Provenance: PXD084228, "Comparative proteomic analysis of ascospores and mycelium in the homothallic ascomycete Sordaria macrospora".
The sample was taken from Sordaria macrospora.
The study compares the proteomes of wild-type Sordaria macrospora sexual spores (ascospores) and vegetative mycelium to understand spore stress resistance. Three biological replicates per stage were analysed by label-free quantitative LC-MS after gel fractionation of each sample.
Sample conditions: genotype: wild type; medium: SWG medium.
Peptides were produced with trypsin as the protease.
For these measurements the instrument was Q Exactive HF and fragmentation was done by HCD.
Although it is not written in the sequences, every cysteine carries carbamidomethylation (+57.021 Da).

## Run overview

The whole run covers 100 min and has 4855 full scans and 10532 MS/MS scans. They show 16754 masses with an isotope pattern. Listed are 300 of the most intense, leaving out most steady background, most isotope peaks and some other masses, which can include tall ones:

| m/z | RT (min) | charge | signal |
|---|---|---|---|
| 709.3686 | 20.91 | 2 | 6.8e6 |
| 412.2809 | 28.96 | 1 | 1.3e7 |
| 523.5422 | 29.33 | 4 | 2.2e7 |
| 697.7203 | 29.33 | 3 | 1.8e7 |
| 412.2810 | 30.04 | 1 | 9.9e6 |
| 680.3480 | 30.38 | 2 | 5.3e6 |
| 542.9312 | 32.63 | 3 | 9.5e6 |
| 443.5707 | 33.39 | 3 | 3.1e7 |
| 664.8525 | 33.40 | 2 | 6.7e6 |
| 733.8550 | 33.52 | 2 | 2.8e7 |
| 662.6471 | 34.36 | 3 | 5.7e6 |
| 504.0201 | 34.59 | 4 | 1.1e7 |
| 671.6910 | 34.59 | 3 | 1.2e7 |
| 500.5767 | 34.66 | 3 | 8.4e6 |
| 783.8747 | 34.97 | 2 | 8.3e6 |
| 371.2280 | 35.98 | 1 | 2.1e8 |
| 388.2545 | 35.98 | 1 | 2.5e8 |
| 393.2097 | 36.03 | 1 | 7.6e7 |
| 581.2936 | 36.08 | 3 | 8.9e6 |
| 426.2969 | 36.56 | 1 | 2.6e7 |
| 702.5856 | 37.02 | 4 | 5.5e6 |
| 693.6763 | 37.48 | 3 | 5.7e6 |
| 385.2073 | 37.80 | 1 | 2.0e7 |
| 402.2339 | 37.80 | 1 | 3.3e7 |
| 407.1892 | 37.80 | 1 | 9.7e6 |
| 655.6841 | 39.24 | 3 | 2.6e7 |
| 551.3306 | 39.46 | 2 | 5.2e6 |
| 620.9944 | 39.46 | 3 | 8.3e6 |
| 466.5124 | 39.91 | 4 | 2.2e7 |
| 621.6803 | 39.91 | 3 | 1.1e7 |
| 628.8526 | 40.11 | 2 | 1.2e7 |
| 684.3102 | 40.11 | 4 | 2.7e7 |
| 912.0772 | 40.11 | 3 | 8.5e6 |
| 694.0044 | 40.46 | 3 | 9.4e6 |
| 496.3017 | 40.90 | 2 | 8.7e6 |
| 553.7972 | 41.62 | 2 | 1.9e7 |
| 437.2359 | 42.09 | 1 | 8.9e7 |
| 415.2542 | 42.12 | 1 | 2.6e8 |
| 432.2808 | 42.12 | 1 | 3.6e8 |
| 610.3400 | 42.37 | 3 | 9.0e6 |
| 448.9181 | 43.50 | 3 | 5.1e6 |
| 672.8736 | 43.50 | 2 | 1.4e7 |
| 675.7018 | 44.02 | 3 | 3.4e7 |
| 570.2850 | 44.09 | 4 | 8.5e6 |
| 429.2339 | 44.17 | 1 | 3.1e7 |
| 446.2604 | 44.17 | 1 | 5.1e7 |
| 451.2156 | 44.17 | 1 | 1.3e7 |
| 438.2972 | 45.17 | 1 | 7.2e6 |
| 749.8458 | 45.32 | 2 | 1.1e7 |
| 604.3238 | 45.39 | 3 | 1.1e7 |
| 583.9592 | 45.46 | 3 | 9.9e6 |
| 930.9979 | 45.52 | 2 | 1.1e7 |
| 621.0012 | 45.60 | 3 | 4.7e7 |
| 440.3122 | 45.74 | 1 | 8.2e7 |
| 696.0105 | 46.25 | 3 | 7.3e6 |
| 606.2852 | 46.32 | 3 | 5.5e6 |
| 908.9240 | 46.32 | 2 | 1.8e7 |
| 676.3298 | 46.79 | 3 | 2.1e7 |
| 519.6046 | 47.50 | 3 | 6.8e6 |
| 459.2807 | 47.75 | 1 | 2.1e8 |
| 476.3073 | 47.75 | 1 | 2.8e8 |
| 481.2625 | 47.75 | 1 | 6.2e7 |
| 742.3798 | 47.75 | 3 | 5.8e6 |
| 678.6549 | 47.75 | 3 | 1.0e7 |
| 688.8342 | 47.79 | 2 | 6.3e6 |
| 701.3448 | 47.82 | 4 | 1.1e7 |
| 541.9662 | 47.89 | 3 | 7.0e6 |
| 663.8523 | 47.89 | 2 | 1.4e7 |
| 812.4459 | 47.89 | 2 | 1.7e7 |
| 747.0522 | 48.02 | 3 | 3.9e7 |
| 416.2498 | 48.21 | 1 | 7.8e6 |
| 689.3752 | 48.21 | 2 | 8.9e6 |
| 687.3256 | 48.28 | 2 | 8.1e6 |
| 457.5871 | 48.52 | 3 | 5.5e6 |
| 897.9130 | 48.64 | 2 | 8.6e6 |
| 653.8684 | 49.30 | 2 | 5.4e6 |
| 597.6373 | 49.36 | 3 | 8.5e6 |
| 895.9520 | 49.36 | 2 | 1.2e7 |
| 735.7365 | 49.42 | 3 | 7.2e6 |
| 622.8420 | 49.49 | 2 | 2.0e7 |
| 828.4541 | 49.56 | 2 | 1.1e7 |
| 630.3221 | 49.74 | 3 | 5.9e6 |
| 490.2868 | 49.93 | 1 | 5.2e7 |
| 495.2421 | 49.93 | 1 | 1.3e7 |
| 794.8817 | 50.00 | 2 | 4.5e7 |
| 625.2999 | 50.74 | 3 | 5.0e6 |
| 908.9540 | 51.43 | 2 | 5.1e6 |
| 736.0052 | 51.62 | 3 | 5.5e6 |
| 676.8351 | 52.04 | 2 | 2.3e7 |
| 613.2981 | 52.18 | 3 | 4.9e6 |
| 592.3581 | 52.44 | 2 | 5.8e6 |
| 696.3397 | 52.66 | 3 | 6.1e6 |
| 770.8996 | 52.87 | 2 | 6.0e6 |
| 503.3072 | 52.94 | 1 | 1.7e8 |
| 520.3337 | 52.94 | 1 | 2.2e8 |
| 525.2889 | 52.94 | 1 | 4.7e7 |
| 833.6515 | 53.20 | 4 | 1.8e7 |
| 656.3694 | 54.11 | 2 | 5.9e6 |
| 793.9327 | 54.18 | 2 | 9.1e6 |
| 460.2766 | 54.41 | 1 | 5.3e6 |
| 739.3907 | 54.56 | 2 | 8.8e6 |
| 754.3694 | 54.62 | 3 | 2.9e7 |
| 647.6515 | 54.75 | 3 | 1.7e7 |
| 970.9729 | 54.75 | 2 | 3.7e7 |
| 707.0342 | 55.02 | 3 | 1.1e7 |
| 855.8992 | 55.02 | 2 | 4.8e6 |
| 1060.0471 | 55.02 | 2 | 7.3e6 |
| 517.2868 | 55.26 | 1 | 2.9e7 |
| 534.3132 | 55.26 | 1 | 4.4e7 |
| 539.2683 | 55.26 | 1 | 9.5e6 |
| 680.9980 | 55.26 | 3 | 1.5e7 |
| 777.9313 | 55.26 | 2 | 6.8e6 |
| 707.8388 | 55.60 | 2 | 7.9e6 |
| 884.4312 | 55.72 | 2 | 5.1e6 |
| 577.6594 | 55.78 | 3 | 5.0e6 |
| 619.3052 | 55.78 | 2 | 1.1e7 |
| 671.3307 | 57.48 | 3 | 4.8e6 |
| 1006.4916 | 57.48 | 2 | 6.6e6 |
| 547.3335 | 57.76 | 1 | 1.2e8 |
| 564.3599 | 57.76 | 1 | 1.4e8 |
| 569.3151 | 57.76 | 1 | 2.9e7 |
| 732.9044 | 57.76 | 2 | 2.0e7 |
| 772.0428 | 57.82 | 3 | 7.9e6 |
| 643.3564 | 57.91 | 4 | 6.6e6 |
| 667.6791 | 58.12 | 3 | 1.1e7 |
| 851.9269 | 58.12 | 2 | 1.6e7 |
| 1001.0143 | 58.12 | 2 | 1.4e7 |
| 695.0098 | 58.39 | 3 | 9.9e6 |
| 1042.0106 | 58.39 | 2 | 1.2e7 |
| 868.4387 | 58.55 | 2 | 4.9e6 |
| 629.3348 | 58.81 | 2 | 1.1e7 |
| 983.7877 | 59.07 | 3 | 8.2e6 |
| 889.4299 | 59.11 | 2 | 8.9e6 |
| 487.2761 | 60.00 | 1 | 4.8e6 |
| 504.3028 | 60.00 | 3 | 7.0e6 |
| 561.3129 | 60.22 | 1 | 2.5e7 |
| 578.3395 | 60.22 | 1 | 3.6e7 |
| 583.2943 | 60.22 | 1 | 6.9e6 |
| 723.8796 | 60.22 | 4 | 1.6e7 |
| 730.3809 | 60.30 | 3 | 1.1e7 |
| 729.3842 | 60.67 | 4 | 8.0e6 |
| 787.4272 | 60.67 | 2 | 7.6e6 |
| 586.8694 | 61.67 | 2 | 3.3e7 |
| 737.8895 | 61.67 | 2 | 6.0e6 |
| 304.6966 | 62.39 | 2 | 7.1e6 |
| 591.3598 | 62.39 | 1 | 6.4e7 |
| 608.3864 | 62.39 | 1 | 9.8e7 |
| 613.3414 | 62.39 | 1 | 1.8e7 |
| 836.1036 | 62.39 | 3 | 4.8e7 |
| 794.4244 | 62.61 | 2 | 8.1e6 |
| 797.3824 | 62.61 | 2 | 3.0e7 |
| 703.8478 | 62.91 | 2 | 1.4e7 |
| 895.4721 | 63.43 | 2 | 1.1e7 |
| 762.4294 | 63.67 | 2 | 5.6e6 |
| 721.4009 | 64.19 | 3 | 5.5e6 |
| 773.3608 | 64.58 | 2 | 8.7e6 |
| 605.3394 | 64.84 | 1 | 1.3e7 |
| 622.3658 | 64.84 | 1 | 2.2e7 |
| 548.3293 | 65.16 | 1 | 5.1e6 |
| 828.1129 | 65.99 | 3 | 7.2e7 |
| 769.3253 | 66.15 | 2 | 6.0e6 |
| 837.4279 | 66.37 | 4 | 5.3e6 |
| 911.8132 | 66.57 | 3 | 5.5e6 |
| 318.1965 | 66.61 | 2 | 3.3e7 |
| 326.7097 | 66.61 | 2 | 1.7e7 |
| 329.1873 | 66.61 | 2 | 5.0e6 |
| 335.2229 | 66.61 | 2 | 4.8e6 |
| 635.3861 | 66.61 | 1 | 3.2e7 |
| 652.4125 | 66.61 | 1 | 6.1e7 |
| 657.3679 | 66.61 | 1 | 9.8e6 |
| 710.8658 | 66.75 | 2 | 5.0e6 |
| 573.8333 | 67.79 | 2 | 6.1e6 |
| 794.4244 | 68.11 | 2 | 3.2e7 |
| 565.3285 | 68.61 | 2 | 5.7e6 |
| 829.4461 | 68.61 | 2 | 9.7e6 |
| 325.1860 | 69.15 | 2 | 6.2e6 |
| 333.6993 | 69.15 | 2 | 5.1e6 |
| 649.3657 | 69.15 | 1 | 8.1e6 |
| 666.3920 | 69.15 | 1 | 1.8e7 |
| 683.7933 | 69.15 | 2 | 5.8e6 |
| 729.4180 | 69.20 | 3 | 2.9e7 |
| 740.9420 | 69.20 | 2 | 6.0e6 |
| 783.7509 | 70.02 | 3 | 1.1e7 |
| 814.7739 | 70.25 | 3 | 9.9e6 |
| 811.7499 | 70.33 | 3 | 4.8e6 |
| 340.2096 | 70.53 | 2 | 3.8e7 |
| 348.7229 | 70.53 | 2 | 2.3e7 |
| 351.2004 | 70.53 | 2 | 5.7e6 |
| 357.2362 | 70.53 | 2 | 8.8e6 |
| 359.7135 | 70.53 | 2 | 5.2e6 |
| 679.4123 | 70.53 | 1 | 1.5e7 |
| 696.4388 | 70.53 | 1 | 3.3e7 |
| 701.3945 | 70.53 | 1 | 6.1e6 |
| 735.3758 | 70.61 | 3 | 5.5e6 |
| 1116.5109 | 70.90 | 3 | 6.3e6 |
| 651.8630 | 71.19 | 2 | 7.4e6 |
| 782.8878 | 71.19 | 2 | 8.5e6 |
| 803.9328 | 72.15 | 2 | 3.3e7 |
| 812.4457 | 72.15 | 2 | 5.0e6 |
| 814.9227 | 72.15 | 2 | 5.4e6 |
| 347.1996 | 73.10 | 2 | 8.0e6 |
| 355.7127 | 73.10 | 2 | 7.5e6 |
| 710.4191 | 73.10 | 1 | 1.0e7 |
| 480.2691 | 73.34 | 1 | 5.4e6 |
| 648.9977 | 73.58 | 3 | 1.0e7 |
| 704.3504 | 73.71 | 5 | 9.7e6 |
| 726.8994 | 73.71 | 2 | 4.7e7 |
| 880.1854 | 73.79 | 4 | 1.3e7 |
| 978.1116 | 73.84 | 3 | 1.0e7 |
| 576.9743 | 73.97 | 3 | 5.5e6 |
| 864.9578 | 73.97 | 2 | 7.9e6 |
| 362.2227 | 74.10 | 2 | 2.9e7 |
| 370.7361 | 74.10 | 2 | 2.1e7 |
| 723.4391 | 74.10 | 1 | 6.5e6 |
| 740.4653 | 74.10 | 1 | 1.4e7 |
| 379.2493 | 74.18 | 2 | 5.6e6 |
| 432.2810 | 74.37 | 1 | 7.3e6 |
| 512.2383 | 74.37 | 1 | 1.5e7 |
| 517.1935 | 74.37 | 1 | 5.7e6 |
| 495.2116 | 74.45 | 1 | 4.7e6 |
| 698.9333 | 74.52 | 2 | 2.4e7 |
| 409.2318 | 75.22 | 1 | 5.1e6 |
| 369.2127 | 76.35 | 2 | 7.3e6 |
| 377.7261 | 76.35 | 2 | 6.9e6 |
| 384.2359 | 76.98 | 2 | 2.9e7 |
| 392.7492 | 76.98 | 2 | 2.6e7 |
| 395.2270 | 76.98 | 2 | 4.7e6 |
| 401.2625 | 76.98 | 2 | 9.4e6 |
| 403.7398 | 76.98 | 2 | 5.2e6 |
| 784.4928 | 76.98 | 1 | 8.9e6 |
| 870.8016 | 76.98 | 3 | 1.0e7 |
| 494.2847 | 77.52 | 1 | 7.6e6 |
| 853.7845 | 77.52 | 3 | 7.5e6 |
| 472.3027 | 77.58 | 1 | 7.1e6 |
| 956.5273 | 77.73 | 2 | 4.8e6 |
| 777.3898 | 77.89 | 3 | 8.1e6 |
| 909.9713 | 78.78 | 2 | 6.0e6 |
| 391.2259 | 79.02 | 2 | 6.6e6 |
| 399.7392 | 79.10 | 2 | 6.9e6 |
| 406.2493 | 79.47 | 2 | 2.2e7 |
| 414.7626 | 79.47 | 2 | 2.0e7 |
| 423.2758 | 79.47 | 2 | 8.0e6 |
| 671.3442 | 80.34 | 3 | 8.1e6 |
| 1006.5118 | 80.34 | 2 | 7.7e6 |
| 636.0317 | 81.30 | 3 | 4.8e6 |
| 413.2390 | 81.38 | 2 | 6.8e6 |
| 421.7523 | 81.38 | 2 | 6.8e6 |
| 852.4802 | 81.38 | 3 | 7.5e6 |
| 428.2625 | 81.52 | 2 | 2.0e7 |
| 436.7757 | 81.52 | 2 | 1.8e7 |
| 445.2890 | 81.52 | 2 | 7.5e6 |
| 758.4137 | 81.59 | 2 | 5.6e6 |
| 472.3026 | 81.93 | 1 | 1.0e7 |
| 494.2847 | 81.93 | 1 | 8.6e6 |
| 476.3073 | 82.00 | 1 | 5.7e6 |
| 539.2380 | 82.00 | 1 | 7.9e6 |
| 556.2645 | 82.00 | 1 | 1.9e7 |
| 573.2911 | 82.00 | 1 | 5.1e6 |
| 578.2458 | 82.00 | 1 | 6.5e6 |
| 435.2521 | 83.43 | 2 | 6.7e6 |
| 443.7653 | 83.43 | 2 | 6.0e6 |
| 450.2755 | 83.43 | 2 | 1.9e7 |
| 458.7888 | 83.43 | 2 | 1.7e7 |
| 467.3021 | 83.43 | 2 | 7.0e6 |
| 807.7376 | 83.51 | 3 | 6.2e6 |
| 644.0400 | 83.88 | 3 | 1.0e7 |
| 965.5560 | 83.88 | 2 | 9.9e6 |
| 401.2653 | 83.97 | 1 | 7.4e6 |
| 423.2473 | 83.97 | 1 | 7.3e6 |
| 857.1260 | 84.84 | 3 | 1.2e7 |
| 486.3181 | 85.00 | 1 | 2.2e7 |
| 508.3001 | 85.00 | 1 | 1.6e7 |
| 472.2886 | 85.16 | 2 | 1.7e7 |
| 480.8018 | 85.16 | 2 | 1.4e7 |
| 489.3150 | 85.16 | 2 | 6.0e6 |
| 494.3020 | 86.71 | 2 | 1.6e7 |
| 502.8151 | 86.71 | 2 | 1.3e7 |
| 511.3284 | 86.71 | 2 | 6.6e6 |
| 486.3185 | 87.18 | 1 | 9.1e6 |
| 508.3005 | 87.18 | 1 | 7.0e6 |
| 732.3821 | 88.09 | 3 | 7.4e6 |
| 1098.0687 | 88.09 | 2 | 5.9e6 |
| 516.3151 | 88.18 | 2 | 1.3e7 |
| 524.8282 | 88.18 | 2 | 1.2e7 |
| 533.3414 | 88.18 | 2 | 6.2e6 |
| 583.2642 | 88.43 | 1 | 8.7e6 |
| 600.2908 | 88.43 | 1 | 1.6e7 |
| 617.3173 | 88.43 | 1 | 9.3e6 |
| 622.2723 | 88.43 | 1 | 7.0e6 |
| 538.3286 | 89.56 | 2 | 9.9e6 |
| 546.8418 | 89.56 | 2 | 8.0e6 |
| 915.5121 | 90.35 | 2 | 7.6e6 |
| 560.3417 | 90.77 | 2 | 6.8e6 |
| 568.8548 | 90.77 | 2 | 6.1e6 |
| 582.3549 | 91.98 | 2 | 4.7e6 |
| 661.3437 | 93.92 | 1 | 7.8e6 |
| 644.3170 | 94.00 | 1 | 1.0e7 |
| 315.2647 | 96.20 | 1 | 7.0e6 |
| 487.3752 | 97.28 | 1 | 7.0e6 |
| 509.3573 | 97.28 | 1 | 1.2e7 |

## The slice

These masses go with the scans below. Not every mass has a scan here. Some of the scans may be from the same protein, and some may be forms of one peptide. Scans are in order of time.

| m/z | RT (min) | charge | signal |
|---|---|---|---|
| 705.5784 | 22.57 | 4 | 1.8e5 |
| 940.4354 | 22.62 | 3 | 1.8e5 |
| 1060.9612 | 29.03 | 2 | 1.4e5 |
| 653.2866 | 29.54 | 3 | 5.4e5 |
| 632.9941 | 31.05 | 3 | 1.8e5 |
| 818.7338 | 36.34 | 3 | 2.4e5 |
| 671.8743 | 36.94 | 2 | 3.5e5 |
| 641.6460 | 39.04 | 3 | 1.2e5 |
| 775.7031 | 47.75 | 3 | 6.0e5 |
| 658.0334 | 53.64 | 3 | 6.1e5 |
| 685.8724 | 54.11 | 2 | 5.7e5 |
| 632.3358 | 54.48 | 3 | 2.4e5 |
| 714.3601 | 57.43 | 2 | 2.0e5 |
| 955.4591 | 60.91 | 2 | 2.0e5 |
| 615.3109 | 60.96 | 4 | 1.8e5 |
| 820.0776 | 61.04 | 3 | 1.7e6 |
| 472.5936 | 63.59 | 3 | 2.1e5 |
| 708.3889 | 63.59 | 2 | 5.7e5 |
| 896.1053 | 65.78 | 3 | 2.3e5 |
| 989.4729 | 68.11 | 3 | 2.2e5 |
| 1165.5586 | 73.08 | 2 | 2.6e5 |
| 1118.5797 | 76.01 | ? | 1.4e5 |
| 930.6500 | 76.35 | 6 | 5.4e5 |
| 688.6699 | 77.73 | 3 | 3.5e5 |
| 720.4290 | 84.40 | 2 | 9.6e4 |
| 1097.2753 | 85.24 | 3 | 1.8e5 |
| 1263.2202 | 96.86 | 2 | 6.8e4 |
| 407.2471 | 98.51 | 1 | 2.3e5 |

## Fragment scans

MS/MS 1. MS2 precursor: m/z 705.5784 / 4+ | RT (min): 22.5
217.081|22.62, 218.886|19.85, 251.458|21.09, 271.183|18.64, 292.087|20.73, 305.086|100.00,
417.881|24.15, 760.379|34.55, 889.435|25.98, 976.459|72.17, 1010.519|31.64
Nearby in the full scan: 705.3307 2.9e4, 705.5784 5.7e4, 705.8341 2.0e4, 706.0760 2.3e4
Assigned peaks:
* 760.379 = y6+
* 889.435 = y7+
* 976.459 = y8+
Proposed peptides:
1. TPAN[Deamidated]GKKEEDQNASEELSEEDQQLK as its M+1 isotope: 45%
2. TPANGKKEEDQN[Deamidated]ASEELSEEDQQLK as its M+1 isotope: 10%

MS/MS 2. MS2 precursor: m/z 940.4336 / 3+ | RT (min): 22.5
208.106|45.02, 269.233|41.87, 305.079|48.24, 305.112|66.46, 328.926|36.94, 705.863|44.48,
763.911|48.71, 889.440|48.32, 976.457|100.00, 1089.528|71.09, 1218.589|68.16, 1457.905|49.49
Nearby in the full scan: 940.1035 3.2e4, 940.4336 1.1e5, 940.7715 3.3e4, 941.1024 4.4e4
Assigned peaks:
* 889.440 = y7+
* 976.457 = y8+
* 1089.528 = y9+
* 1218.589 = y10+
Proposed peptides:
1. TPAN[Deamidated]GKKEEDQNASEELSEEDQQLK as its M+1 isotope: 40%
2. TPANGKKEEDQN[Deamidated]ASEELSEEDQQLK as its M+1 isotope: 15%

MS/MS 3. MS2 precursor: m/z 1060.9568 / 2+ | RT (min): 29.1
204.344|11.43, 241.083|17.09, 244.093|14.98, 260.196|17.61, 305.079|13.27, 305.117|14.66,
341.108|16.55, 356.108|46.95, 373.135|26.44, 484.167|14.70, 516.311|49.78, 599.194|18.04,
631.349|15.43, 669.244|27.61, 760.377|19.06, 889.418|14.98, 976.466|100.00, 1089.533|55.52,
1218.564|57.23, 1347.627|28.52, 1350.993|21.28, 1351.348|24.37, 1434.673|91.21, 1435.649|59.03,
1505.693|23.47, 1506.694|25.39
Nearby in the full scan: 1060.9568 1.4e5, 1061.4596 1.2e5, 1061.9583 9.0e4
Assigned peaks:
* 260.196 = y2+
* 516.311 = y4+
* 631.349 = y5+
* 760.377 = y6+
* 889.418 = y7+
* 976.466 = y8+
* 1089.533 = y9+
* 1218.564 = y10+
* 1347.627 = y11+
* 1434.673 = y12+
* 1505.693 = y13+
* 241.083 = b2-H2O+
* 356.108 = b3-H2O+
* 484.167 = b4-H2O+
* 599.194 = b5-NH3+
* 669.244 = b6-H2O+
* 244.093 = internal DQ
* 373.135 = internal EDQ
* 1506.694 = y13+ iso1
Proposed peptides:
1. EEDQNASEELSEEDQQLK: 99%

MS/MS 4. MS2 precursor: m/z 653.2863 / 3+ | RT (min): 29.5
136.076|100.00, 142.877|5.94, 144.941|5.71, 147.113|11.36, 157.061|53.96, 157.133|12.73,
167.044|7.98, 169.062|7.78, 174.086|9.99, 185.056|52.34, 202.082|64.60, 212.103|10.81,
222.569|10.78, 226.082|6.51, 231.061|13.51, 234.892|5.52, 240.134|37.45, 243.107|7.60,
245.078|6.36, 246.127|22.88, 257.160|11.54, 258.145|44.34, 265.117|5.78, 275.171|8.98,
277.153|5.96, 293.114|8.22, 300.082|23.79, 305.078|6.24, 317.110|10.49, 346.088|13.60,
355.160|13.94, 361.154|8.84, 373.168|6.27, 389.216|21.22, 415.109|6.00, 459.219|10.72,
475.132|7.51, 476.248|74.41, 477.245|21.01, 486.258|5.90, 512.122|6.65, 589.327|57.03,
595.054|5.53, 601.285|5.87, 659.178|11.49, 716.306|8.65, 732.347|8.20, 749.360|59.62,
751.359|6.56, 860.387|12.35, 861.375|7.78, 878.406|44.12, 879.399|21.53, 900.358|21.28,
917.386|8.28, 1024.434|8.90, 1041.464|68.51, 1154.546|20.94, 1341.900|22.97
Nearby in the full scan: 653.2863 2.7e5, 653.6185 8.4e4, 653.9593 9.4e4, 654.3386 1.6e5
Assigned peaks:
* 147.113 = y1+
* 275.171 = y2+
* 389.216 = y3+
* 476.248 = y4+
* 589.327 = y5+
* 749.360 = y6+
* 878.406 = y7+
* 1041.464 = y8+
* 1154.546 = y9+
* 202.082 = b2+
* 317.110 = b3+
* 917.386 = b8+
* 257.160 = y2-H2O+
* 258.145 = y2-NH3+
* 459.219 = y4-NH3+
* 860.387 = y7-H2O+
* 861.375 = y7-NH3+
* 1024.434 = y8-NH3+
* 185.056 = b2-NH3+
* 300.082 = b3-NH3+
* 415.109 = b4-NH3+
* 659.178 = b6-NH3+
* 900.358 = b8-NH3+
* 174.086 = a2+
* 231.061 = internal DD
* 243.107 = internal NQ
* 245.078 = internal DE
* 265.117 = internal YE-CO
* 277.153 = internal IY
* 293.114 = internal YE
* 346.088 = internal DDD
* 361.154 = internal CLS
* 475.132 = internal DDDE
* 486.258 = internal DEKI
* 136.076 = imm. Y
Proposed peptides:
1. SNDDDEKIYECLSNQK: 99%

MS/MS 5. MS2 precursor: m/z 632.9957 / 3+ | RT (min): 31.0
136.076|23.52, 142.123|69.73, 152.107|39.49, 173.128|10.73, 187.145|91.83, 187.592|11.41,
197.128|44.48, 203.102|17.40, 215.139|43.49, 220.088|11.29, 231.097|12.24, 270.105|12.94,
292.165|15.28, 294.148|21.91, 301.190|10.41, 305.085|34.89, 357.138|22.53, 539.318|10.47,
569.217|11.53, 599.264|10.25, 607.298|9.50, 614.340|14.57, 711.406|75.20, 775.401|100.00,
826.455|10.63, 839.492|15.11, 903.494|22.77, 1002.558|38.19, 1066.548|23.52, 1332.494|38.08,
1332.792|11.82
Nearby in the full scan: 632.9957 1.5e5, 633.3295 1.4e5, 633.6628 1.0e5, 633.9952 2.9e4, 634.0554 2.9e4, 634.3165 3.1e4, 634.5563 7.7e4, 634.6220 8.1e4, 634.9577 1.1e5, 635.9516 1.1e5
Assigned peaks:
* 294.148 = y2+
* 775.401 = y7+
* 903.494 = y8+
* 1066.548 = y9+
* 215.139 = b2+
* 711.406 = y7-CH4SO+
* 839.492 = y8-CH4SO+
* 1002.558 = y9-CH4SO+
* 197.128 = b2-H2O+
* 599.264 = b6-H2O+
* 187.145 = a2+
* 203.102 = internal TE-CO
* 231.097 = internal TE
* 292.165 = internal YK
* 136.076 = imm. Y
Proposed peptides:
1. LTESDATLYKPALEAM[Oxidation]K: 90%

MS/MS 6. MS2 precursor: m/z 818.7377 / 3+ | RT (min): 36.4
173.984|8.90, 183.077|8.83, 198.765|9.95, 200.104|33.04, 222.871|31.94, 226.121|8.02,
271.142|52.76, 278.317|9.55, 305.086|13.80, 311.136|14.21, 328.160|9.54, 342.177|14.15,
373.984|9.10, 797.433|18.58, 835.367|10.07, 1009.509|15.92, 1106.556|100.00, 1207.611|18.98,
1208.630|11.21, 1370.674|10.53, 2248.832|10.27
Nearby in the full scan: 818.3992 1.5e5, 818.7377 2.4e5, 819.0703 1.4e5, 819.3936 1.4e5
Assigned peaks:
* 797.433 = y6+
* 1009.509 = y8+
* 1106.556 = y9+
* 1207.611 = y10+
* 1370.674 = y11+
* 271.142 = b3+
* 342.177 = b4+
* 200.104 = internal AQ
* 328.160 = internal QAQ
Proposed peptides:
1. AAQAQAQAQNTYTPPDFEAFRK as its M+1 isotope: 85%

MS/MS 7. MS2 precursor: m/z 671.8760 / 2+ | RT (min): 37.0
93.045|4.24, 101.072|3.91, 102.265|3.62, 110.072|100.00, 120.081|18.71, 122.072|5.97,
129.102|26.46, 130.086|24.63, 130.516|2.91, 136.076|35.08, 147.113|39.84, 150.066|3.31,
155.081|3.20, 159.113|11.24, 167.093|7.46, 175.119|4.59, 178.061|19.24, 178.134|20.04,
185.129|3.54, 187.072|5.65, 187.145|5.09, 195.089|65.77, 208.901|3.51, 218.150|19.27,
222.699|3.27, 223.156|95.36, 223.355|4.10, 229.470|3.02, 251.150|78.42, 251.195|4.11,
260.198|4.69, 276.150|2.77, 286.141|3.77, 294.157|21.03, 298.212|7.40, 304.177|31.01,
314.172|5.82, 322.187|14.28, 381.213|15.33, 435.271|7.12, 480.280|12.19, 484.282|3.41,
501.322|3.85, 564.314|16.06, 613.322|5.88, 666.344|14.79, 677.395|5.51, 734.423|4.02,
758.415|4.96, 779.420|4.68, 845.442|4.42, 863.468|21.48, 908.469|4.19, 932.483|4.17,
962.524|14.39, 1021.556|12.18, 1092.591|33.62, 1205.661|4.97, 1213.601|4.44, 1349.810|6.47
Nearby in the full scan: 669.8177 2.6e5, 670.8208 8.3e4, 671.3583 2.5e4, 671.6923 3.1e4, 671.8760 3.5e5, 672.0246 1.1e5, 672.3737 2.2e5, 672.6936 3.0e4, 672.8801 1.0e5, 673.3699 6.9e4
Assigned peaks:
* 147.113 = y1+
* 218.150 = y2+
* 381.213 = y3+
* 480.280 = y4+
* 666.344 = y6+
* 779.420 = y7+
* 908.469 = y8+
* 1021.556 = y9+
* 1092.591 = y10+
* 251.150 = b2+
* 322.187 = b3+
* 435.271 = b4+
* 564.314 = b5+
* 677.395 = b6+
* 734.423 = b7+
* 863.468 = b8+
* 962.524 = b9+
* 129.102 = y1-H2O+
* 130.086 = y1-NH3+
* 304.177 = b3-H2O+
* 845.442 = b8-H2O+
* 223.156 = a2+
* 185.129 = internal LA
* 187.072 = internal GE
* 286.141 = internal GEV
* 298.212 = internal LAL
* 314.172 = internal ALE
* 110.072 = imm. H
* 136.076 = imm. Y
Proposed peptides:
1. HLALEIGEVYAK: 99%

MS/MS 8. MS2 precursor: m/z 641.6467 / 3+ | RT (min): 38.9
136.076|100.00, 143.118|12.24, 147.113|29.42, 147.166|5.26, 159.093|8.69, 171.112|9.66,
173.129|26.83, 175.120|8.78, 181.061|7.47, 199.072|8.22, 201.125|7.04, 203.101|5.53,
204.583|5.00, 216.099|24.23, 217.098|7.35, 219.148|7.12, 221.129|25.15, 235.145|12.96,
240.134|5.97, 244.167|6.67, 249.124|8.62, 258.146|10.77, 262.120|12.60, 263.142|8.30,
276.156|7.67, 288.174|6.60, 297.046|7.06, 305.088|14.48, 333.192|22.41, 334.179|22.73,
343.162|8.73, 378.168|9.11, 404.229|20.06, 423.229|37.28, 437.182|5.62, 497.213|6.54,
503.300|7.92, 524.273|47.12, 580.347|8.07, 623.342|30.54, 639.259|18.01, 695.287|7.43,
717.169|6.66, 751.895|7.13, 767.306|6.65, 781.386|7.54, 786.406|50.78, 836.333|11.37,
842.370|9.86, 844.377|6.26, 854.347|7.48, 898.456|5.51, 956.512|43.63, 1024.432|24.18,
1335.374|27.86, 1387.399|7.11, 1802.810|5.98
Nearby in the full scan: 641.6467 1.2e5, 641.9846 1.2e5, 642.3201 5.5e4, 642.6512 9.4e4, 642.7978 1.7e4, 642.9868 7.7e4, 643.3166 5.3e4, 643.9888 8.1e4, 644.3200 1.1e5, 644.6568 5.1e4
Assigned peaks:
* 147.113 = y1+
* 276.156 = y2+
* 423.229 = y3+
* 524.273 = y4+
* 623.342 = y5+
* 786.406 = y6+
* 956.512 = y8+
* 216.099 = b2+
* 767.306 = b7+
* 854.347 = b8+
* 258.146 = y2-H2O+
* 199.072 = b2-NH3+
* 836.333 = b8-H2O+
* 143.118 = internal LG-CO
* 171.112 = internal LG
* 173.129 = internal SL-CO
* 201.125 = internal SL
* 221.129 = internal TF-CO
* 235.145 = internal YV-CO
* 249.124 = internal TF
* 263.142 = internal YV
* 334.179 = internal GIY
* 378.168 = internal TFE
* 136.076 = imm. Y
Proposed peptides:
1. SQDGHNQSLGIYVTFEK: 99%

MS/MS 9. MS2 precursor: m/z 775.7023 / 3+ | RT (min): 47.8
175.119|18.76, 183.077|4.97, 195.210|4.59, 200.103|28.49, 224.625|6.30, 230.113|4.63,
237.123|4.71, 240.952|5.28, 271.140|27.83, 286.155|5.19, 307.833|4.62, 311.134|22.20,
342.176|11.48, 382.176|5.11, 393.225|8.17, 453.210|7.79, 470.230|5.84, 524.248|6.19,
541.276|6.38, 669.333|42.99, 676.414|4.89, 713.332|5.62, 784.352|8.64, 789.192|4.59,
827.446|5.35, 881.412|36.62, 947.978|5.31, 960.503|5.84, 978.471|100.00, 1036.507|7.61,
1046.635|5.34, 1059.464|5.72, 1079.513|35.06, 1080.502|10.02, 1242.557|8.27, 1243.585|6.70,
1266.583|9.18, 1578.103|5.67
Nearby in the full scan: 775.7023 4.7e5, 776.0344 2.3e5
Assigned peaks:
* 175.119 = y1+
* 393.225 = y3+
* 784.352 = y6+
* 881.412 = y7+
* 978.471 = y8+
* 1079.513 = y9+
* 1242.557 = y10+
* 271.140 = b3+
* 342.176 = b4+
* 470.230 = b5+
* 541.276 = b6+
* 669.333 = b7+
* 453.210 = b5-NH3+
* 524.248 = b6-NH3+
* 200.103 = internal AQ
Proposed peptides:
1. AAQAQAQAQNTYTPPDFEAFR: 98%

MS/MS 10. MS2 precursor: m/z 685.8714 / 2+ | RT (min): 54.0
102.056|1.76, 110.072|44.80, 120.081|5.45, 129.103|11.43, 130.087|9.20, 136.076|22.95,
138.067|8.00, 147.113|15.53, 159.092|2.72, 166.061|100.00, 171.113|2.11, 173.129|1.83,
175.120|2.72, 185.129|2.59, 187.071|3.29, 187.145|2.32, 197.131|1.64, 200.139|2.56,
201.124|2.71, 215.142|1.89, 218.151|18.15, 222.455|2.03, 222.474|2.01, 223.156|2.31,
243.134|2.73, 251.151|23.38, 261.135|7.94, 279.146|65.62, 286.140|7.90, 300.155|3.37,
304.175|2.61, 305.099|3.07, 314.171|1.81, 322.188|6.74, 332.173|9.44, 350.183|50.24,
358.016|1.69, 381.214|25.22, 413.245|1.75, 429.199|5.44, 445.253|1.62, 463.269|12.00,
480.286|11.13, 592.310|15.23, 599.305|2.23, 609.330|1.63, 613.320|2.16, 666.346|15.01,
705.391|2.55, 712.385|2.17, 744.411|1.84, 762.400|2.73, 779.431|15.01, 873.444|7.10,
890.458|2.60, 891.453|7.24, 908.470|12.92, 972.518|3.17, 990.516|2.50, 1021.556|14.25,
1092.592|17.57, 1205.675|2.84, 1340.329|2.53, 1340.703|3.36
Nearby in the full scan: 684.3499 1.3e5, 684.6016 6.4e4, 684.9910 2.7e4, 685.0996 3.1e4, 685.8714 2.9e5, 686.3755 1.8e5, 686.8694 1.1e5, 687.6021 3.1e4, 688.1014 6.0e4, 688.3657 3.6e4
Against scan 7, this peptide measures about 27.99 Da heavier. Recurring here: that scan's y2+, y3+, y4+, y6+, y7+, y8+, y9+ and y10+. Moved by the same mass: scan 7's b2+ to 279.146, b3+ to 350.183, b4+ to 463.269, b5+ to 592.310, b6+ to 705.391.
Assigned peaks:
* 147.113 = y1+
* 218.151 = y2+
* 381.214 = y3+
* 480.286 = y4+
* 609.330 = y5+
* 666.346 = y6+
* 779.431 = y7+
* 908.470 = y8+
* 1021.556 = y9+
* 1092.592 = y10+
* 1205.675 = y11+
* 166.061 = b1+
* 279.146 = b2+
* 350.183 = b3+
* 463.269 = b4+
* 592.310 = b5+
* 705.391 = b6+
* 891.453 = b8+
* 990.516 = b9+
* 129.103 = y1-H2O+
* 130.087 = y1-NH3+
* 200.139 = y2-H2O+
* 201.124 = y2-NH3+
* 890.458 = y8-H2O+
* 261.135 = b2-H2O+
* 332.173 = b3-H2O+
* 445.253 = b4-H2O+
* 744.411 = b7-H2O+
* 873.444 = b8-H2O+
* 972.518 = b9-H2O+
* 138.067 = a1+
* 251.151 = a2+
* 322.188 = a3+
* 171.113 = internal IG
* 185.129 = internal LA
* 187.071 = internal GE
* 243.134 = internal LE
* 286.140 = internal GEV
* 300.155 = internal EIG
* 314.171 = internal ALE
* 429.199 = internal EIGE
* 102.056 = imm. E
* 110.072 = imm. H
* 136.076 = imm. Y
Proposed peptides:
1. [Formyl]-HLALEIGEVYAK: 90%

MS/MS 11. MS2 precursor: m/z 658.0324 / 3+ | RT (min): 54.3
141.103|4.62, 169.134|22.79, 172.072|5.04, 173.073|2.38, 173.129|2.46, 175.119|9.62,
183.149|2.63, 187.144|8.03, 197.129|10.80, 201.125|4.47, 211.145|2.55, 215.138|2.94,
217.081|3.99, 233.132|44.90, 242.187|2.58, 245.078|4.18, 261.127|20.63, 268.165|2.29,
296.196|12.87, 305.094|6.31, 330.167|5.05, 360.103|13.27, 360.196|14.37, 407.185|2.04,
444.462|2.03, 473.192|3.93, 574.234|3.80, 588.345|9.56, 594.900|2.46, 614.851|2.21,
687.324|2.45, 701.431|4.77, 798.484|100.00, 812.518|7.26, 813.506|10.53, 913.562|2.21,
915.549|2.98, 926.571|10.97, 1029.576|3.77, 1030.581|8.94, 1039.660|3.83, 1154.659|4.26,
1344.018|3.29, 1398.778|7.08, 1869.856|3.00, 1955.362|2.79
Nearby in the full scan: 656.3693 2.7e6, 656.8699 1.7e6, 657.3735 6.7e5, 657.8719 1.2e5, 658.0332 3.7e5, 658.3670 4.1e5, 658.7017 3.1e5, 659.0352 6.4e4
Assigned peaks:
* 175.119 = y1+
* 588.345 = y5+
* 701.431 = y6+
* 798.484 = y7+
* 926.571 = y8+
* 1039.660 = y9+
* 1398.778 = y12+
* 261.127 = b2+
* 360.196 = b3+
* 197.129 = b2-CH4SO+
* 296.196 = b3-CH4SO+
* 233.132 = a2+
* 173.129 = internal VT-CO
* 183.149 = internal PL-CO
* 187.144 = internal TL-CO
* 201.125 = internal VT
* 211.145 = internal PL
* 215.138 = internal TL
* 217.081 = internal DE-CO
* 242.187 = internal LK
* 245.078 = internal DE
* 330.167 = internal TLD
* 360.103 = internal DED
* 473.192 = internal LDED
Proposed peptides:
1. M[Oxidation]LVTLDEDLKPLTVNVR: 99%

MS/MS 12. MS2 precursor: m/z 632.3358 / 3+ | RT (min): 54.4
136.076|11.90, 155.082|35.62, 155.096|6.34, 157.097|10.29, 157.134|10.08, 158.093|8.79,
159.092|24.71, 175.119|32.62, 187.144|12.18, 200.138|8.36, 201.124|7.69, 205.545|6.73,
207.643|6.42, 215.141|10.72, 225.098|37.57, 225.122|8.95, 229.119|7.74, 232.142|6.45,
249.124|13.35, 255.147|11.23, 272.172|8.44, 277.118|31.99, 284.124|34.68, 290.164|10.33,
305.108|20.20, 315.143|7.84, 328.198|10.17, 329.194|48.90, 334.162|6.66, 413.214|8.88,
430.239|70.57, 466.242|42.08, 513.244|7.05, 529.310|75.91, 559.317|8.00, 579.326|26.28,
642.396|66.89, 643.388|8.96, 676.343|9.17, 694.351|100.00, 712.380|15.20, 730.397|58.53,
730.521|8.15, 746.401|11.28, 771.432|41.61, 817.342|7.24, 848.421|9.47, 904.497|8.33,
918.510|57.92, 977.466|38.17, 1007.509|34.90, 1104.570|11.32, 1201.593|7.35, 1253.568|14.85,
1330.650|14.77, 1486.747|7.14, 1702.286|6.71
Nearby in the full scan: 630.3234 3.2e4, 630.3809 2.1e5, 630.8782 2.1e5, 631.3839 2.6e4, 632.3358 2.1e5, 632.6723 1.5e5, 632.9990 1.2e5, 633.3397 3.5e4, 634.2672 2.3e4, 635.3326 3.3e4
Assigned peaks:
* 175.119 = y1+
* 272.172 = y2+
* 329.194 = y3+
* 430.239 = y4+
* 529.310 = y5+
* 642.396 = y6+
* 771.432 = y7+
* 918.510 = y8+
* 1104.570 = y10+
* 225.098 = b2+
* 466.242 = b4+
* 579.326 = b5+
* 290.164 = b5++
* 694.351 = b6+
* 848.421 = b8+
* 977.466 = b9+
* 1253.568 = b11+
* 158.093 = y1-NH3+
* 255.147 = y2-NH3+
* 413.214 = y4-NH3+
* 676.343 = b6-H2O+
* 155.082 = internal PG
* 201.124 = internal SL
* 229.119 = internal LD
* 249.124 = internal EF-CO
* 277.118 = internal EF
* 284.124 = internal PGE
Proposed peptides:
1. HSLQLDPGEFELVTGPR: 90%

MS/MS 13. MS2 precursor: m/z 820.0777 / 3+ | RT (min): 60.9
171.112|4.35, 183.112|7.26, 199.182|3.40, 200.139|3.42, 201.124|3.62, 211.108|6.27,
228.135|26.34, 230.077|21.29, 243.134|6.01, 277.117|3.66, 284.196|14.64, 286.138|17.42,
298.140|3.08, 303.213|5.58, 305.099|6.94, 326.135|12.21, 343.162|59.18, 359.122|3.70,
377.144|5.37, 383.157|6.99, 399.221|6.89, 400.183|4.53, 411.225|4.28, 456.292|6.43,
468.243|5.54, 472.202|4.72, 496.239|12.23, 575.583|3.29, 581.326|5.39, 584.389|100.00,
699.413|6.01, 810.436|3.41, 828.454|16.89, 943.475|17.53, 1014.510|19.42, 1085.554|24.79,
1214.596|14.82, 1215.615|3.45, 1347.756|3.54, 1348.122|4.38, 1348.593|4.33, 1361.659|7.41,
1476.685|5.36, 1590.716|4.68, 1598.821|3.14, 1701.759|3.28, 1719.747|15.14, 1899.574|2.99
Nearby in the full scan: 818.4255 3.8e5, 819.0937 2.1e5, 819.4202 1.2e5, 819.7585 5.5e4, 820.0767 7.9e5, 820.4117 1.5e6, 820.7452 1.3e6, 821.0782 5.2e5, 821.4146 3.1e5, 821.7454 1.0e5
Assigned peaks:
* 303.213 = y2+
* 584.389 = y5+
* 699.413 = y6+
* 828.454 = y7+
* 943.475 = y8+
* 1014.510 = y9+
* 1085.554 = y10+
* 1214.596 = y11+
* 1361.659 = y12+
* 1476.685 = y13+
* 1590.716 = y14+
* 228.135 = b2+
* 343.162 = b3+
* 810.436 = y7-H2O+
* 1701.759 = y15-H2O+
* 211.108 = b2-NH3+
* 326.135 = b3-NH3+
* 496.239 = b5-NH3+
* 200.139 = a2+
* 171.112 = internal LG
* 230.077 = internal ND
* 243.134 = internal IE
* 277.117 = internal FE
* 284.196 = internal LGL
* 286.138 = internal DLG
* 377.144 = internal NDF
* 399.221 = internal DLGL
* 400.183 = internal NDLG
* 472.202 = internal IEND
Proposed peptides:
1. LNDLGLIENDFEAADEDPALRK: 99%

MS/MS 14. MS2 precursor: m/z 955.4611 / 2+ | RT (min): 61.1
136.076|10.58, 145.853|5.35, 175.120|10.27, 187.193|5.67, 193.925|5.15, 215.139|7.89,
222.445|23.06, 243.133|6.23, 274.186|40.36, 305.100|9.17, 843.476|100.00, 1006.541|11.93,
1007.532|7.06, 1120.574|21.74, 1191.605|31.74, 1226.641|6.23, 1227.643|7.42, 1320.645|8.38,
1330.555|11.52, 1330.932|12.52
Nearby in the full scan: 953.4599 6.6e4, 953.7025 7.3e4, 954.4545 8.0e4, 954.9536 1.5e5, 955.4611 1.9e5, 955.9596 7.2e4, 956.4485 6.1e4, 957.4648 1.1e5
Assigned peaks:
* 175.120 = y1+
* 274.186 = y2+
* 843.476 = y7+
* 1006.541 = y8+
* 1120.574 = y9+
* 1191.605 = y10+
* 1320.645 = y11+
* 136.076 = imm. Y
Proposed peptides:
1. LGDDSTEANYPPLFDVR as its M+1 isotope: 90%

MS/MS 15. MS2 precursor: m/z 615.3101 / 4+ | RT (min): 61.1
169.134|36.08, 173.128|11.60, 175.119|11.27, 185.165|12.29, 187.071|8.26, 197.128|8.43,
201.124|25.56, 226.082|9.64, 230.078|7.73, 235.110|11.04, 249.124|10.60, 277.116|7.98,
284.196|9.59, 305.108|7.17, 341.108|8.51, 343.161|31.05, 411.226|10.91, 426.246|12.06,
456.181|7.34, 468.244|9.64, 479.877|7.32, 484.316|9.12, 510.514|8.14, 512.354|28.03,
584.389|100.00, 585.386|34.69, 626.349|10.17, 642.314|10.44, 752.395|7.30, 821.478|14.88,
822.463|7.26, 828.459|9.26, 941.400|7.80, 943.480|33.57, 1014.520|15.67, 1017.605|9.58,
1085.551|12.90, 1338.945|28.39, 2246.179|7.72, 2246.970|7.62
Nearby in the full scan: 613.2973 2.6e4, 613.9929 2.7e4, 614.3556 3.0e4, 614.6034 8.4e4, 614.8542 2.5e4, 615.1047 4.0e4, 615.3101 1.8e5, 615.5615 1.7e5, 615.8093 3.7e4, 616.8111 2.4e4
Same neutral mass as scan 13, in a different charge state and at about the same time. The peaks in common include that scan's b3+, y5+, y7+, y8+, y9+ and y10+.
Assigned peaks:
* 584.389 = y5+
* 828.459 = y7+
* 943.480 = y8+
* 1014.520 = y9+
* 1085.551 = y10+
* 343.161 = b3+
* 626.349 = b6+
* 284.196 = internal LGL
Proposed peptides:
1. LNDLGLIENDFEAADEDPALRK: 90%

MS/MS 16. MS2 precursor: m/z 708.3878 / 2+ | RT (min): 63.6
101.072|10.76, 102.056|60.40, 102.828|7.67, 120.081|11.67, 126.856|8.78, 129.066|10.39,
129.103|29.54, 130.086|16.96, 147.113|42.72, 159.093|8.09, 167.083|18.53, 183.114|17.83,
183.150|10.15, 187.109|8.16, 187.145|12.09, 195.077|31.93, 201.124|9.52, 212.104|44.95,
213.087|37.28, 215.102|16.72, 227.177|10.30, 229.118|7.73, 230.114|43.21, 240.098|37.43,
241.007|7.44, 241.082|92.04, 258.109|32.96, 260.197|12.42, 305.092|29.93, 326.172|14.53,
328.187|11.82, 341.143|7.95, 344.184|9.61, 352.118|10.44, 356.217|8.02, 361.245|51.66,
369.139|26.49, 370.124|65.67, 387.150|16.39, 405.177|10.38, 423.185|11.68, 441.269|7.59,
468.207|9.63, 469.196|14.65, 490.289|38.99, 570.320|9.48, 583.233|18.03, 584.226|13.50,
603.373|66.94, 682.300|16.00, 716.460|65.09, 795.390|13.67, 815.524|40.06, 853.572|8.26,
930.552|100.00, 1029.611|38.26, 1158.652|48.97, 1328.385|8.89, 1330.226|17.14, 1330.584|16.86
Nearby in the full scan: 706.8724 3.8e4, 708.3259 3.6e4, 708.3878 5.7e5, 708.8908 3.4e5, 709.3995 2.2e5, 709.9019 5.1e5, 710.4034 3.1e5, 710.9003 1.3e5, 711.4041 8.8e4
Assigned peaks:
* 147.113 = y1+
* 260.197 = y2+
* 361.245 = y3+
* 490.289 = y4+
* 603.373 = y5+
* 716.460 = y6+
* 815.524 = y7+
* 930.552 = y8+
* 1029.611 = y9+
* 1158.652 = y10+
* 258.109 = b2+
* 387.150 = b3+
* 129.103 = y1-H2O+
* 130.086 = y1-NH3+
* 240.098 = b2-H2O+
* 241.082 = b2-NH3+
* 369.139 = b3-H2O+
* 370.124 = b3-NH3+
* 468.207 = b4-H2O+
* 469.196 = b4-NH3+
* 583.233 = b5-H2O+
* 584.226 = b5-NH3+
* 682.300 = b6-H2O+
* 795.390 = b7-H2O+
* 101.072 = a1+
* 230.114 = a2+
* 187.109 = internal VD-CO
* 201.124 = internal EV-CO
* 215.102 = internal VD
* 227.177 = internal IL
* 229.118 = internal EV
* 326.172 = internal LET-H2O
* 328.187 = internal DVI
* 344.184 = internal LET
* 356.217 = internal ILE
* 441.269 = internal DVIL
* 102.056 = imm. E
Proposed peptides:
1. QEEVDVILETLK: 99%

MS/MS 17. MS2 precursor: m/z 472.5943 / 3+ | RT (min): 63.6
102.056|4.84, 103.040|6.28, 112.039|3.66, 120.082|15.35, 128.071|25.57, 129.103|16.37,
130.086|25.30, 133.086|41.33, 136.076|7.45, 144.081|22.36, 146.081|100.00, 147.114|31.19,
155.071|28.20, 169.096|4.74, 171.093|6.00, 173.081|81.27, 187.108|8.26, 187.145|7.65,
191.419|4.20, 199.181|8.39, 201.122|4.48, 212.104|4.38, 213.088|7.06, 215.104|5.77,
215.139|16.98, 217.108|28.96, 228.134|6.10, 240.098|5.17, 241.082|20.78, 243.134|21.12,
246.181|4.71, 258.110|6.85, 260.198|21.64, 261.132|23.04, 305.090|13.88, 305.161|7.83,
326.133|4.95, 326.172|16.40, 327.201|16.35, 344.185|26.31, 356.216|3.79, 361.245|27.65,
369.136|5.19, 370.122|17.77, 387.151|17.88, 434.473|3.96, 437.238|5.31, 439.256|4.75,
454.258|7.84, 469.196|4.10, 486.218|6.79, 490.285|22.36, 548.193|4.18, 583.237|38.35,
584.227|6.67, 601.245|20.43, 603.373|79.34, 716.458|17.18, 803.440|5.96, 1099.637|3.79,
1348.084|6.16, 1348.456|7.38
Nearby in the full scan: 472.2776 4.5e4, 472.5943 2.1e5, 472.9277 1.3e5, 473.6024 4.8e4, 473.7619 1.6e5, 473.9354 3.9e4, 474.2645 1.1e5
The same neutral mass as scan 16, at another charge and at about the same time. The peaks in common include that scan's b2+, b3+, y1+, y2+, y3+, y4+, y5+ and y6+.
Assigned peaks:
* 147.114 = y1+
* 260.198 = y2+
* 361.245 = y3+
* 490.285 = y4+
* 603.373 = y5+
* 716.458 = y6+
* 258.110 = b2+
* 387.151 = b3+
* 486.218 = b4+
* 601.245 = b5+
* 129.103 = y1-H2O+
* 130.086 = y1-NH3+
* 240.098 = b2-H2O+
* 241.082 = b2-NH3+
* 369.136 = b3-H2O+
* 370.122 = b3-NH3+
* 469.196 = b4-NH3+
* 583.237 = b5-H2O+
* 584.227 = b5-NH3+
* 356.216 = internal ILE
* 102.056 = imm. E
Proposed peptides:
1. QEEVDVILETLK: 99%

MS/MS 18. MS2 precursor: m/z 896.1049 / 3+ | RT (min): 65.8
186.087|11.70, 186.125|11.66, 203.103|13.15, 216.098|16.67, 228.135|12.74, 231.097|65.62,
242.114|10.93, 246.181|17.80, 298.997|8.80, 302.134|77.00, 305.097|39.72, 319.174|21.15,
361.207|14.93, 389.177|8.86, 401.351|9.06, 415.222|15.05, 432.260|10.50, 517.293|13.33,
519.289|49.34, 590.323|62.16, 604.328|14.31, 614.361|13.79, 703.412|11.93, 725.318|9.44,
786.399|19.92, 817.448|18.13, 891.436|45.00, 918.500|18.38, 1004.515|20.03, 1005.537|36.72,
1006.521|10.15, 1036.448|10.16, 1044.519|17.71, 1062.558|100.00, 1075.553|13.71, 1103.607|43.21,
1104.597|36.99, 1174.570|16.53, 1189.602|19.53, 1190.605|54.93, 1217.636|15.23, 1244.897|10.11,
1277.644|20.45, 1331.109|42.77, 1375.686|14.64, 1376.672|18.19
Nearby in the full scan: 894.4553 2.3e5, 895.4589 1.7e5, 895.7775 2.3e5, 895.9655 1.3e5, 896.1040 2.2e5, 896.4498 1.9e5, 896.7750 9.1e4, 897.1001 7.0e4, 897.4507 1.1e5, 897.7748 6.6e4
Assigned peaks:
* 319.174 = y3+
* 432.260 = y4+
* 519.289 = y5+
* 590.323 = y6+
* 703.412 = y7+
* 817.448 = y8+
* 918.500 = y9+
* 1005.537 = y10+
* 1062.558 = y11+
* 1190.605 = y12+
* 1277.644 = y13+
* 186.087 = b2+
* 415.222 = y4-NH3+
* 216.098 = internal GSA
Proposed peptides:
1. ANNDGLFGSAIGSGFSQGSTNLASIGSR as its M+1 isotope: 85%

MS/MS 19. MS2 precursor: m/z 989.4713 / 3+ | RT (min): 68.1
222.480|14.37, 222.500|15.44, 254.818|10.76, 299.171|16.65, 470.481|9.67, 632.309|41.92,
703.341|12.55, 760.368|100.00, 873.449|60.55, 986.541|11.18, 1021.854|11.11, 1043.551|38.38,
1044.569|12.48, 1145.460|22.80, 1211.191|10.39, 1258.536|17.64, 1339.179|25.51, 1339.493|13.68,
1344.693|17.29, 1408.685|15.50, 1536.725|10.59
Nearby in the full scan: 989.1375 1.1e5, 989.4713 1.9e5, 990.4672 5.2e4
Assigned peaks:
* 632.309 = y6+
* 703.341 = y7+
* 760.368 = y8+
* 873.449 = y9+
* 986.541 = y10+
* 1043.551 = y11+
* 1408.685 = y14+
* 1145.460 = b10+
* 1258.536 = b11+
* 1344.693 = y14-CH4SO+
* 299.171 = internal AIN
Proposed peptides:
1. YSHDNDNEVAINAIFAM[Oxidation]GLLGAGTNNAR as its M+2 isotope: 80%
2. YSHDNDNEVAIN[Deamidated]AIFAM[Oxidation]GLLGAGTNNAR as its M+1 isotope: 10%
The 1 Da shift has two readings: isotope or deamidation.

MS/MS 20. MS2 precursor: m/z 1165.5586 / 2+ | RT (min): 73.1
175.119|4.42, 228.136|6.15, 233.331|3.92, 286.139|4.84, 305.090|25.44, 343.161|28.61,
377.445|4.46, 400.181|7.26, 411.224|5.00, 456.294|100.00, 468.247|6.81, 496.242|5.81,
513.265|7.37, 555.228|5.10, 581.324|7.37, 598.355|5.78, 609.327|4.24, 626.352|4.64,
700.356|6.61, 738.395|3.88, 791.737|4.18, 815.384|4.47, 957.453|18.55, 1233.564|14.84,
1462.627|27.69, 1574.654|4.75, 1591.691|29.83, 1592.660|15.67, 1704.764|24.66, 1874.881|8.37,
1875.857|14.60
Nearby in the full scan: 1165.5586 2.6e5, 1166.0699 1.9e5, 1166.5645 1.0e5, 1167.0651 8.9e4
Against scan 13, the neutral mass is about 128.11 Da lighter. Shared peaks include that scan's b2+ and b3+. Moved by the same mass: that scan's y7+ to 700.356 (y6+ here), y8+ to 815.384 (y7+ here), y10+ to 957.453 (y9+ here), y12+ to 1233.564 (y11+ here), y14+ to 1462.627 (y13+ here).
Assigned peaks:
* 175.119 = y1+
* 456.294 = y4+
* 700.356 = y6+
* 815.384 = y7+
* 957.453 = y9+
* 1233.564 = y11+
* 1462.627 = y13+
* 1591.691 = y14+
* 1704.764 = y15+
* 1874.881 = y17+
* 228.136 = b2+
* 343.161 = b3+
* 513.265 = b5+
* 626.352 = b6+
* 1574.654 = y14-NH3+
* 496.242 = b5-NH3+
* 609.327 = b6-NH3+
* 598.355 = a6+
* 286.139 = internal DLG
* 400.181 = internal NDLG
Proposed peptides:
1. LNDLGLIENDFEAADEDPALR: 99%

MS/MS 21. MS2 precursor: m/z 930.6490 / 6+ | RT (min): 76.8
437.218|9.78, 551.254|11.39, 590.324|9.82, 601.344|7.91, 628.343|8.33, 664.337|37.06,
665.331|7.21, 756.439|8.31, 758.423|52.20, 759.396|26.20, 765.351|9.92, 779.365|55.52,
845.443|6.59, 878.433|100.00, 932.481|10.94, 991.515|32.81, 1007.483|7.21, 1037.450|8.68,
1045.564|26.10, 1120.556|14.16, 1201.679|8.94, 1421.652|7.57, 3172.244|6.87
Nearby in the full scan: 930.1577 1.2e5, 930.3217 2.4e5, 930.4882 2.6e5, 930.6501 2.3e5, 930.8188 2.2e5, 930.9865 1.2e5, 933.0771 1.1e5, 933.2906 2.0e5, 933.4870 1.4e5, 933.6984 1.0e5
Assigned peaks: nothing assigned
Proposed peptides: no peptide assigned

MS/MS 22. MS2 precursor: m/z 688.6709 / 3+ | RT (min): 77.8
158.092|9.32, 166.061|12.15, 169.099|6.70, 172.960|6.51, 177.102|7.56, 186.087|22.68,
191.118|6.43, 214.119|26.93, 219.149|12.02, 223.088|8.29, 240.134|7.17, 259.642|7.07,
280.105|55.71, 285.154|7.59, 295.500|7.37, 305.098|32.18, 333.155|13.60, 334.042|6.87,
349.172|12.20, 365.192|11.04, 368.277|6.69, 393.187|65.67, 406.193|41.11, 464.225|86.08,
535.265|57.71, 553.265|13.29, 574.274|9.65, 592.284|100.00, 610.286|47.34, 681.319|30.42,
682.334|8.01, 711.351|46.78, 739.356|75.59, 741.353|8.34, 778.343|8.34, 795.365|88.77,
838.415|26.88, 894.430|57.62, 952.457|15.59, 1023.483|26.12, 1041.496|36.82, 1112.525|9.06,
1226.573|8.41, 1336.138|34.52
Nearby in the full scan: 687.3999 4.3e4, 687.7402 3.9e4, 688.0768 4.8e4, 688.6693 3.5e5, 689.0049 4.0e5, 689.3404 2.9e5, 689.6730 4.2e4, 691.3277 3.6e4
Assigned peaks:
* 349.172 = y3+
* 406.193 = y4+
* 553.265 = y5+
* 610.286 = y6+
* 681.319 = y7+
* 795.365 = y8+
* 894.430 = y9+
* 1041.496 = y10+
* 1112.525 = y11+
* 1226.573 = y12+
* 166.061 = b1+
* 280.105 = b2+
* 393.187 = b3+
* 464.225 = b4+
* 535.265 = b5+
* 592.284 = b6+
* 739.356 = b7+
* 838.415 = b8+
* 952.457 = b9+
* 1023.483 = b10+
* 778.343 = y8-NH3+
* 574.274 = b6-H2O+
* 365.192 = a3+
* 158.092 = internal NA-CO
* 186.087 = internal NA
* 214.119 = internal VN
* 285.154 = internal VNA
* 333.155 = internal NAF
Proposed peptides:
1. [Formyl]-HNLAAGFVNAFVNAGFGSDK: 85%

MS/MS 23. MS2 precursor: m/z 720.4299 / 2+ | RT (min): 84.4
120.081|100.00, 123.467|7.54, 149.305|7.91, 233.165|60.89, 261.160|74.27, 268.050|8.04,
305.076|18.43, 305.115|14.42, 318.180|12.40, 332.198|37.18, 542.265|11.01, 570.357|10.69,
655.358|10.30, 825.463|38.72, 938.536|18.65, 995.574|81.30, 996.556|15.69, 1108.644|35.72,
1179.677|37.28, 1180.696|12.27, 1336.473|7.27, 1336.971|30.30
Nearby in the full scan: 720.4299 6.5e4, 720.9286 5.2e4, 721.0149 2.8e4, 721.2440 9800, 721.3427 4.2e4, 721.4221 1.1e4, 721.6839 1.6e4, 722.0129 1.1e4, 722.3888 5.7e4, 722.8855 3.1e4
Assigned peaks:
* 542.265 = y4+
* 655.358 = y5+
* 825.463 = y7+
* 938.536 = y8+
* 995.574 = y9+
* 1108.644 = y10+
* 1179.677 = y11+
* 261.160 = b2+
* 332.198 = b3+
* 233.165 = a2+
* 120.081 = imm. F
Proposed peptides:
1. FLALGLGLLYFGR: 99%

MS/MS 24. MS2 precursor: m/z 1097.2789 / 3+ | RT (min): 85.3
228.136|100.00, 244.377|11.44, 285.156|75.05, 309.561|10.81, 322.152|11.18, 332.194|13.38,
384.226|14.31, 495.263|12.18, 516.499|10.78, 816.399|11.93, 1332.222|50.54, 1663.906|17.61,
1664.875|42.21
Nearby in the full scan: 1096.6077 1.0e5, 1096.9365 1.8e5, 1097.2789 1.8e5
Assigned peaks:
* 332.194 = y3+
* 1663.906 = y15+
* 228.136 = b2+
* 285.156 = b3+
* 384.226 = b4+
* 495.263 = b5-NH3+
Proposed peptides:
1. NIGVQPLLDAVIDYLPSPLDRPEVEVIQGK as its M+2 isotope: 60%

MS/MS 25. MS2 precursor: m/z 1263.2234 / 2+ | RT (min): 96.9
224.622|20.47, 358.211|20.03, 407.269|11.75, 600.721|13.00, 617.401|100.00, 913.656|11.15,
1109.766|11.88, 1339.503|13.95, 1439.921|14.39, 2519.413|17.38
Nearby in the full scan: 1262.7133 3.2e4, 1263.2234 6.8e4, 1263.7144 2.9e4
Assigned peaks:
* 407.269 = y3+
* 617.401 = y5+
* 1439.921 = y13+
* 358.211 = internal PLF
Proposed peptides:
1. IANDEATQELVDLALVLVPLFLK as its M+1 isotope: 55%

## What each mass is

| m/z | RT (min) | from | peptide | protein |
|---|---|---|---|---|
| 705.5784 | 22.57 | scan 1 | TPAN[Deamidated]GKKEEDQNASEELSEEDQQLK as its M+1 isotope (only a guess) | 26S proteasome regulatory subunit RPN1 (A0A8S9A7L0), if the peptide is right |
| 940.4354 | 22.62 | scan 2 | TPAN[Deamidated]GKKEEDQNASEELSEEDQQLK as its M+1 isotope (only a guess) | 26S proteasome regulatory subunit RPN1 (A0A8S9A7L0), if the peptide is right |
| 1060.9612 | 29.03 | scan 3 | EEDQNASEELSEEDQQLK | 26S proteasome regulatory subunit RPN1 (A0A8S9A7L0) |
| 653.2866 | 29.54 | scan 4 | SNDDDEKIYECLSNQK | 26S proteasome regulatory subunit RPN1 (A0A8S9A7L0) |
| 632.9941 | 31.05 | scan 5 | LTESDATLYKPALEAM[Oxidation]K | 26S proteasome regulatory subunit RPN1 (A0A8S9A7L0) |
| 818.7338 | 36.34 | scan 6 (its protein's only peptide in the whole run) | AAQAQAQAQNTYTPPDFEAFRK as its M+1 isotope | Uncharacterized protein (A0A8S8ZPP6) (rests on one peptide) |
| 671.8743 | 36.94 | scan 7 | HLALEIGEVYAK | 26S proteasome regulatory subunit RPN1 (A0A8S9A7L0) |
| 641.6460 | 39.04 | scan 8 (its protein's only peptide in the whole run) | SQDGHNQSLGIYVTFEK | General negative regulator of transcription subunit 4 (A0A8S9A001) (rests on one peptide) |
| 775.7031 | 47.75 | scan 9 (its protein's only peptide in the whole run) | AAQAQAQAQNTYTPPDFEAFR | Uncharacterized protein (A0A8S8ZPP6) (rests on one peptide) |
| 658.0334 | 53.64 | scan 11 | M[Oxidation]LVTLDEDLKPLTVNVR | 26S proteasome regulatory subunit RPN1 (A0A8S9A7L0) |
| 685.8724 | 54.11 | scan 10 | [Formyl]-HLALEIGEVYAK | 26S proteasome regulatory subunit RPN1 (A0A8S9A7L0) |
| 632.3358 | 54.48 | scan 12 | HSLQLDPGEFELVTGPR | Tr-type G domain-containing protein (A0A8S8ZKA0) |
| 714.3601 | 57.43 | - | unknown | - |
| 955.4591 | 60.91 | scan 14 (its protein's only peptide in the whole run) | LGDDSTEANYPPLFDVR as its M+1 isotope | General negative regulator of transcription subunit 4 (A0A8S9A001) (rests on one peptide) |
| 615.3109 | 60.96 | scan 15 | LNDLGLIENDFEAADEDPALRK | 26S proteasome regulatory subunit RPN1 (A0A8S9A7L0) |
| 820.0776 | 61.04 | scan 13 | LNDLGLIENDFEAADEDPALRK | 26S proteasome regulatory subunit RPN1 (A0A8S9A7L0) |
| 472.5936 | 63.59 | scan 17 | QEEVDVILETLK | 26S proteasome regulatory subunit RPN1 (A0A8S9A7L0) |
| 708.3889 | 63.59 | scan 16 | QEEVDVILETLK | 26S proteasome regulatory subunit RPN1 (A0A8S9A7L0) |
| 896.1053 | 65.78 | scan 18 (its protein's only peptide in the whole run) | ANNDGLFGSAIGSGFSQGSTNLASIGSR as its M+1 isotope | General negative regulator of transcription subunit 4 (A0A8S9A001) (rests on one peptide) |
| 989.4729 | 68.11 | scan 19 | YSHDNDNEVAINAIFAM[Oxidation]GLLGAGTNNAR as its M+2 isotope (uncertain) | 26S proteasome regulatory subunit RPN1 (A0A8S9A7L0) |
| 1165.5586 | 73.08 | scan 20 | LNDLGLIENDFEAADEDPALR | 26S proteasome regulatory subunit RPN1 (A0A8S9A7L0) |
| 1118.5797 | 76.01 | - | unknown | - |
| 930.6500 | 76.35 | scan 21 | unknown | - |
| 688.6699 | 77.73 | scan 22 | [Formyl]-HNLAAGFVNAFVNAGFGSDK | 26S proteasome regulatory subunit RPN1 (A0A8S9A7L0) |
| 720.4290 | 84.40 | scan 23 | FLALGLGLLYFGR | 26S proteasome regulatory subunit RPN1 (A0A8S9A7L0) |
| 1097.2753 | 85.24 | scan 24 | NIGVQPLLDAVIDYLPSPLDRPEVEVIQGK as its M+2 isotope (uncertain) | Tr-type G domain-containing protein (A0A8S8ZKA0), if the peptide is right |
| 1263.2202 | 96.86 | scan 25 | IANDEATQELVDLALVLVPLFLK as its M+1 isotope (uncertain) | 26S proteasome regulatory subunit RPN1 (A0A8S9A7L0), if the peptide is right |
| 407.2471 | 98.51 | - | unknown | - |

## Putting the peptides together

- Scans 3, 4, 5, 7, 10, 11, 13, 15, 16, 17, 19, 20, 22 and 23: 11 peptides of 26S proteasome regulatory subunit RPN1 (SMACR_04798, A0A8S9A7L0). These scans cover residues 39-56, 66-82, 166-177, 276-297, 315-330, 374-393, 566-590, 705-732 and 821-837 of its 902 residues. Scans 1, 2 and 25 may belong here too.
- Scans 6 and 9: 2 peptides of Uncharacterized protein (SMACR_07253, A0A8S8ZPP6). These scans cover residues 45-66 of its 503 residues.
- Scans 8, 14 and 18: 3 peptides of General negative regulator of transcription subunit 4 (SMACR_00657, A0A8S9A001). These scans cover residues 164-180, 483-499 and 567-594 of its 1805 residues.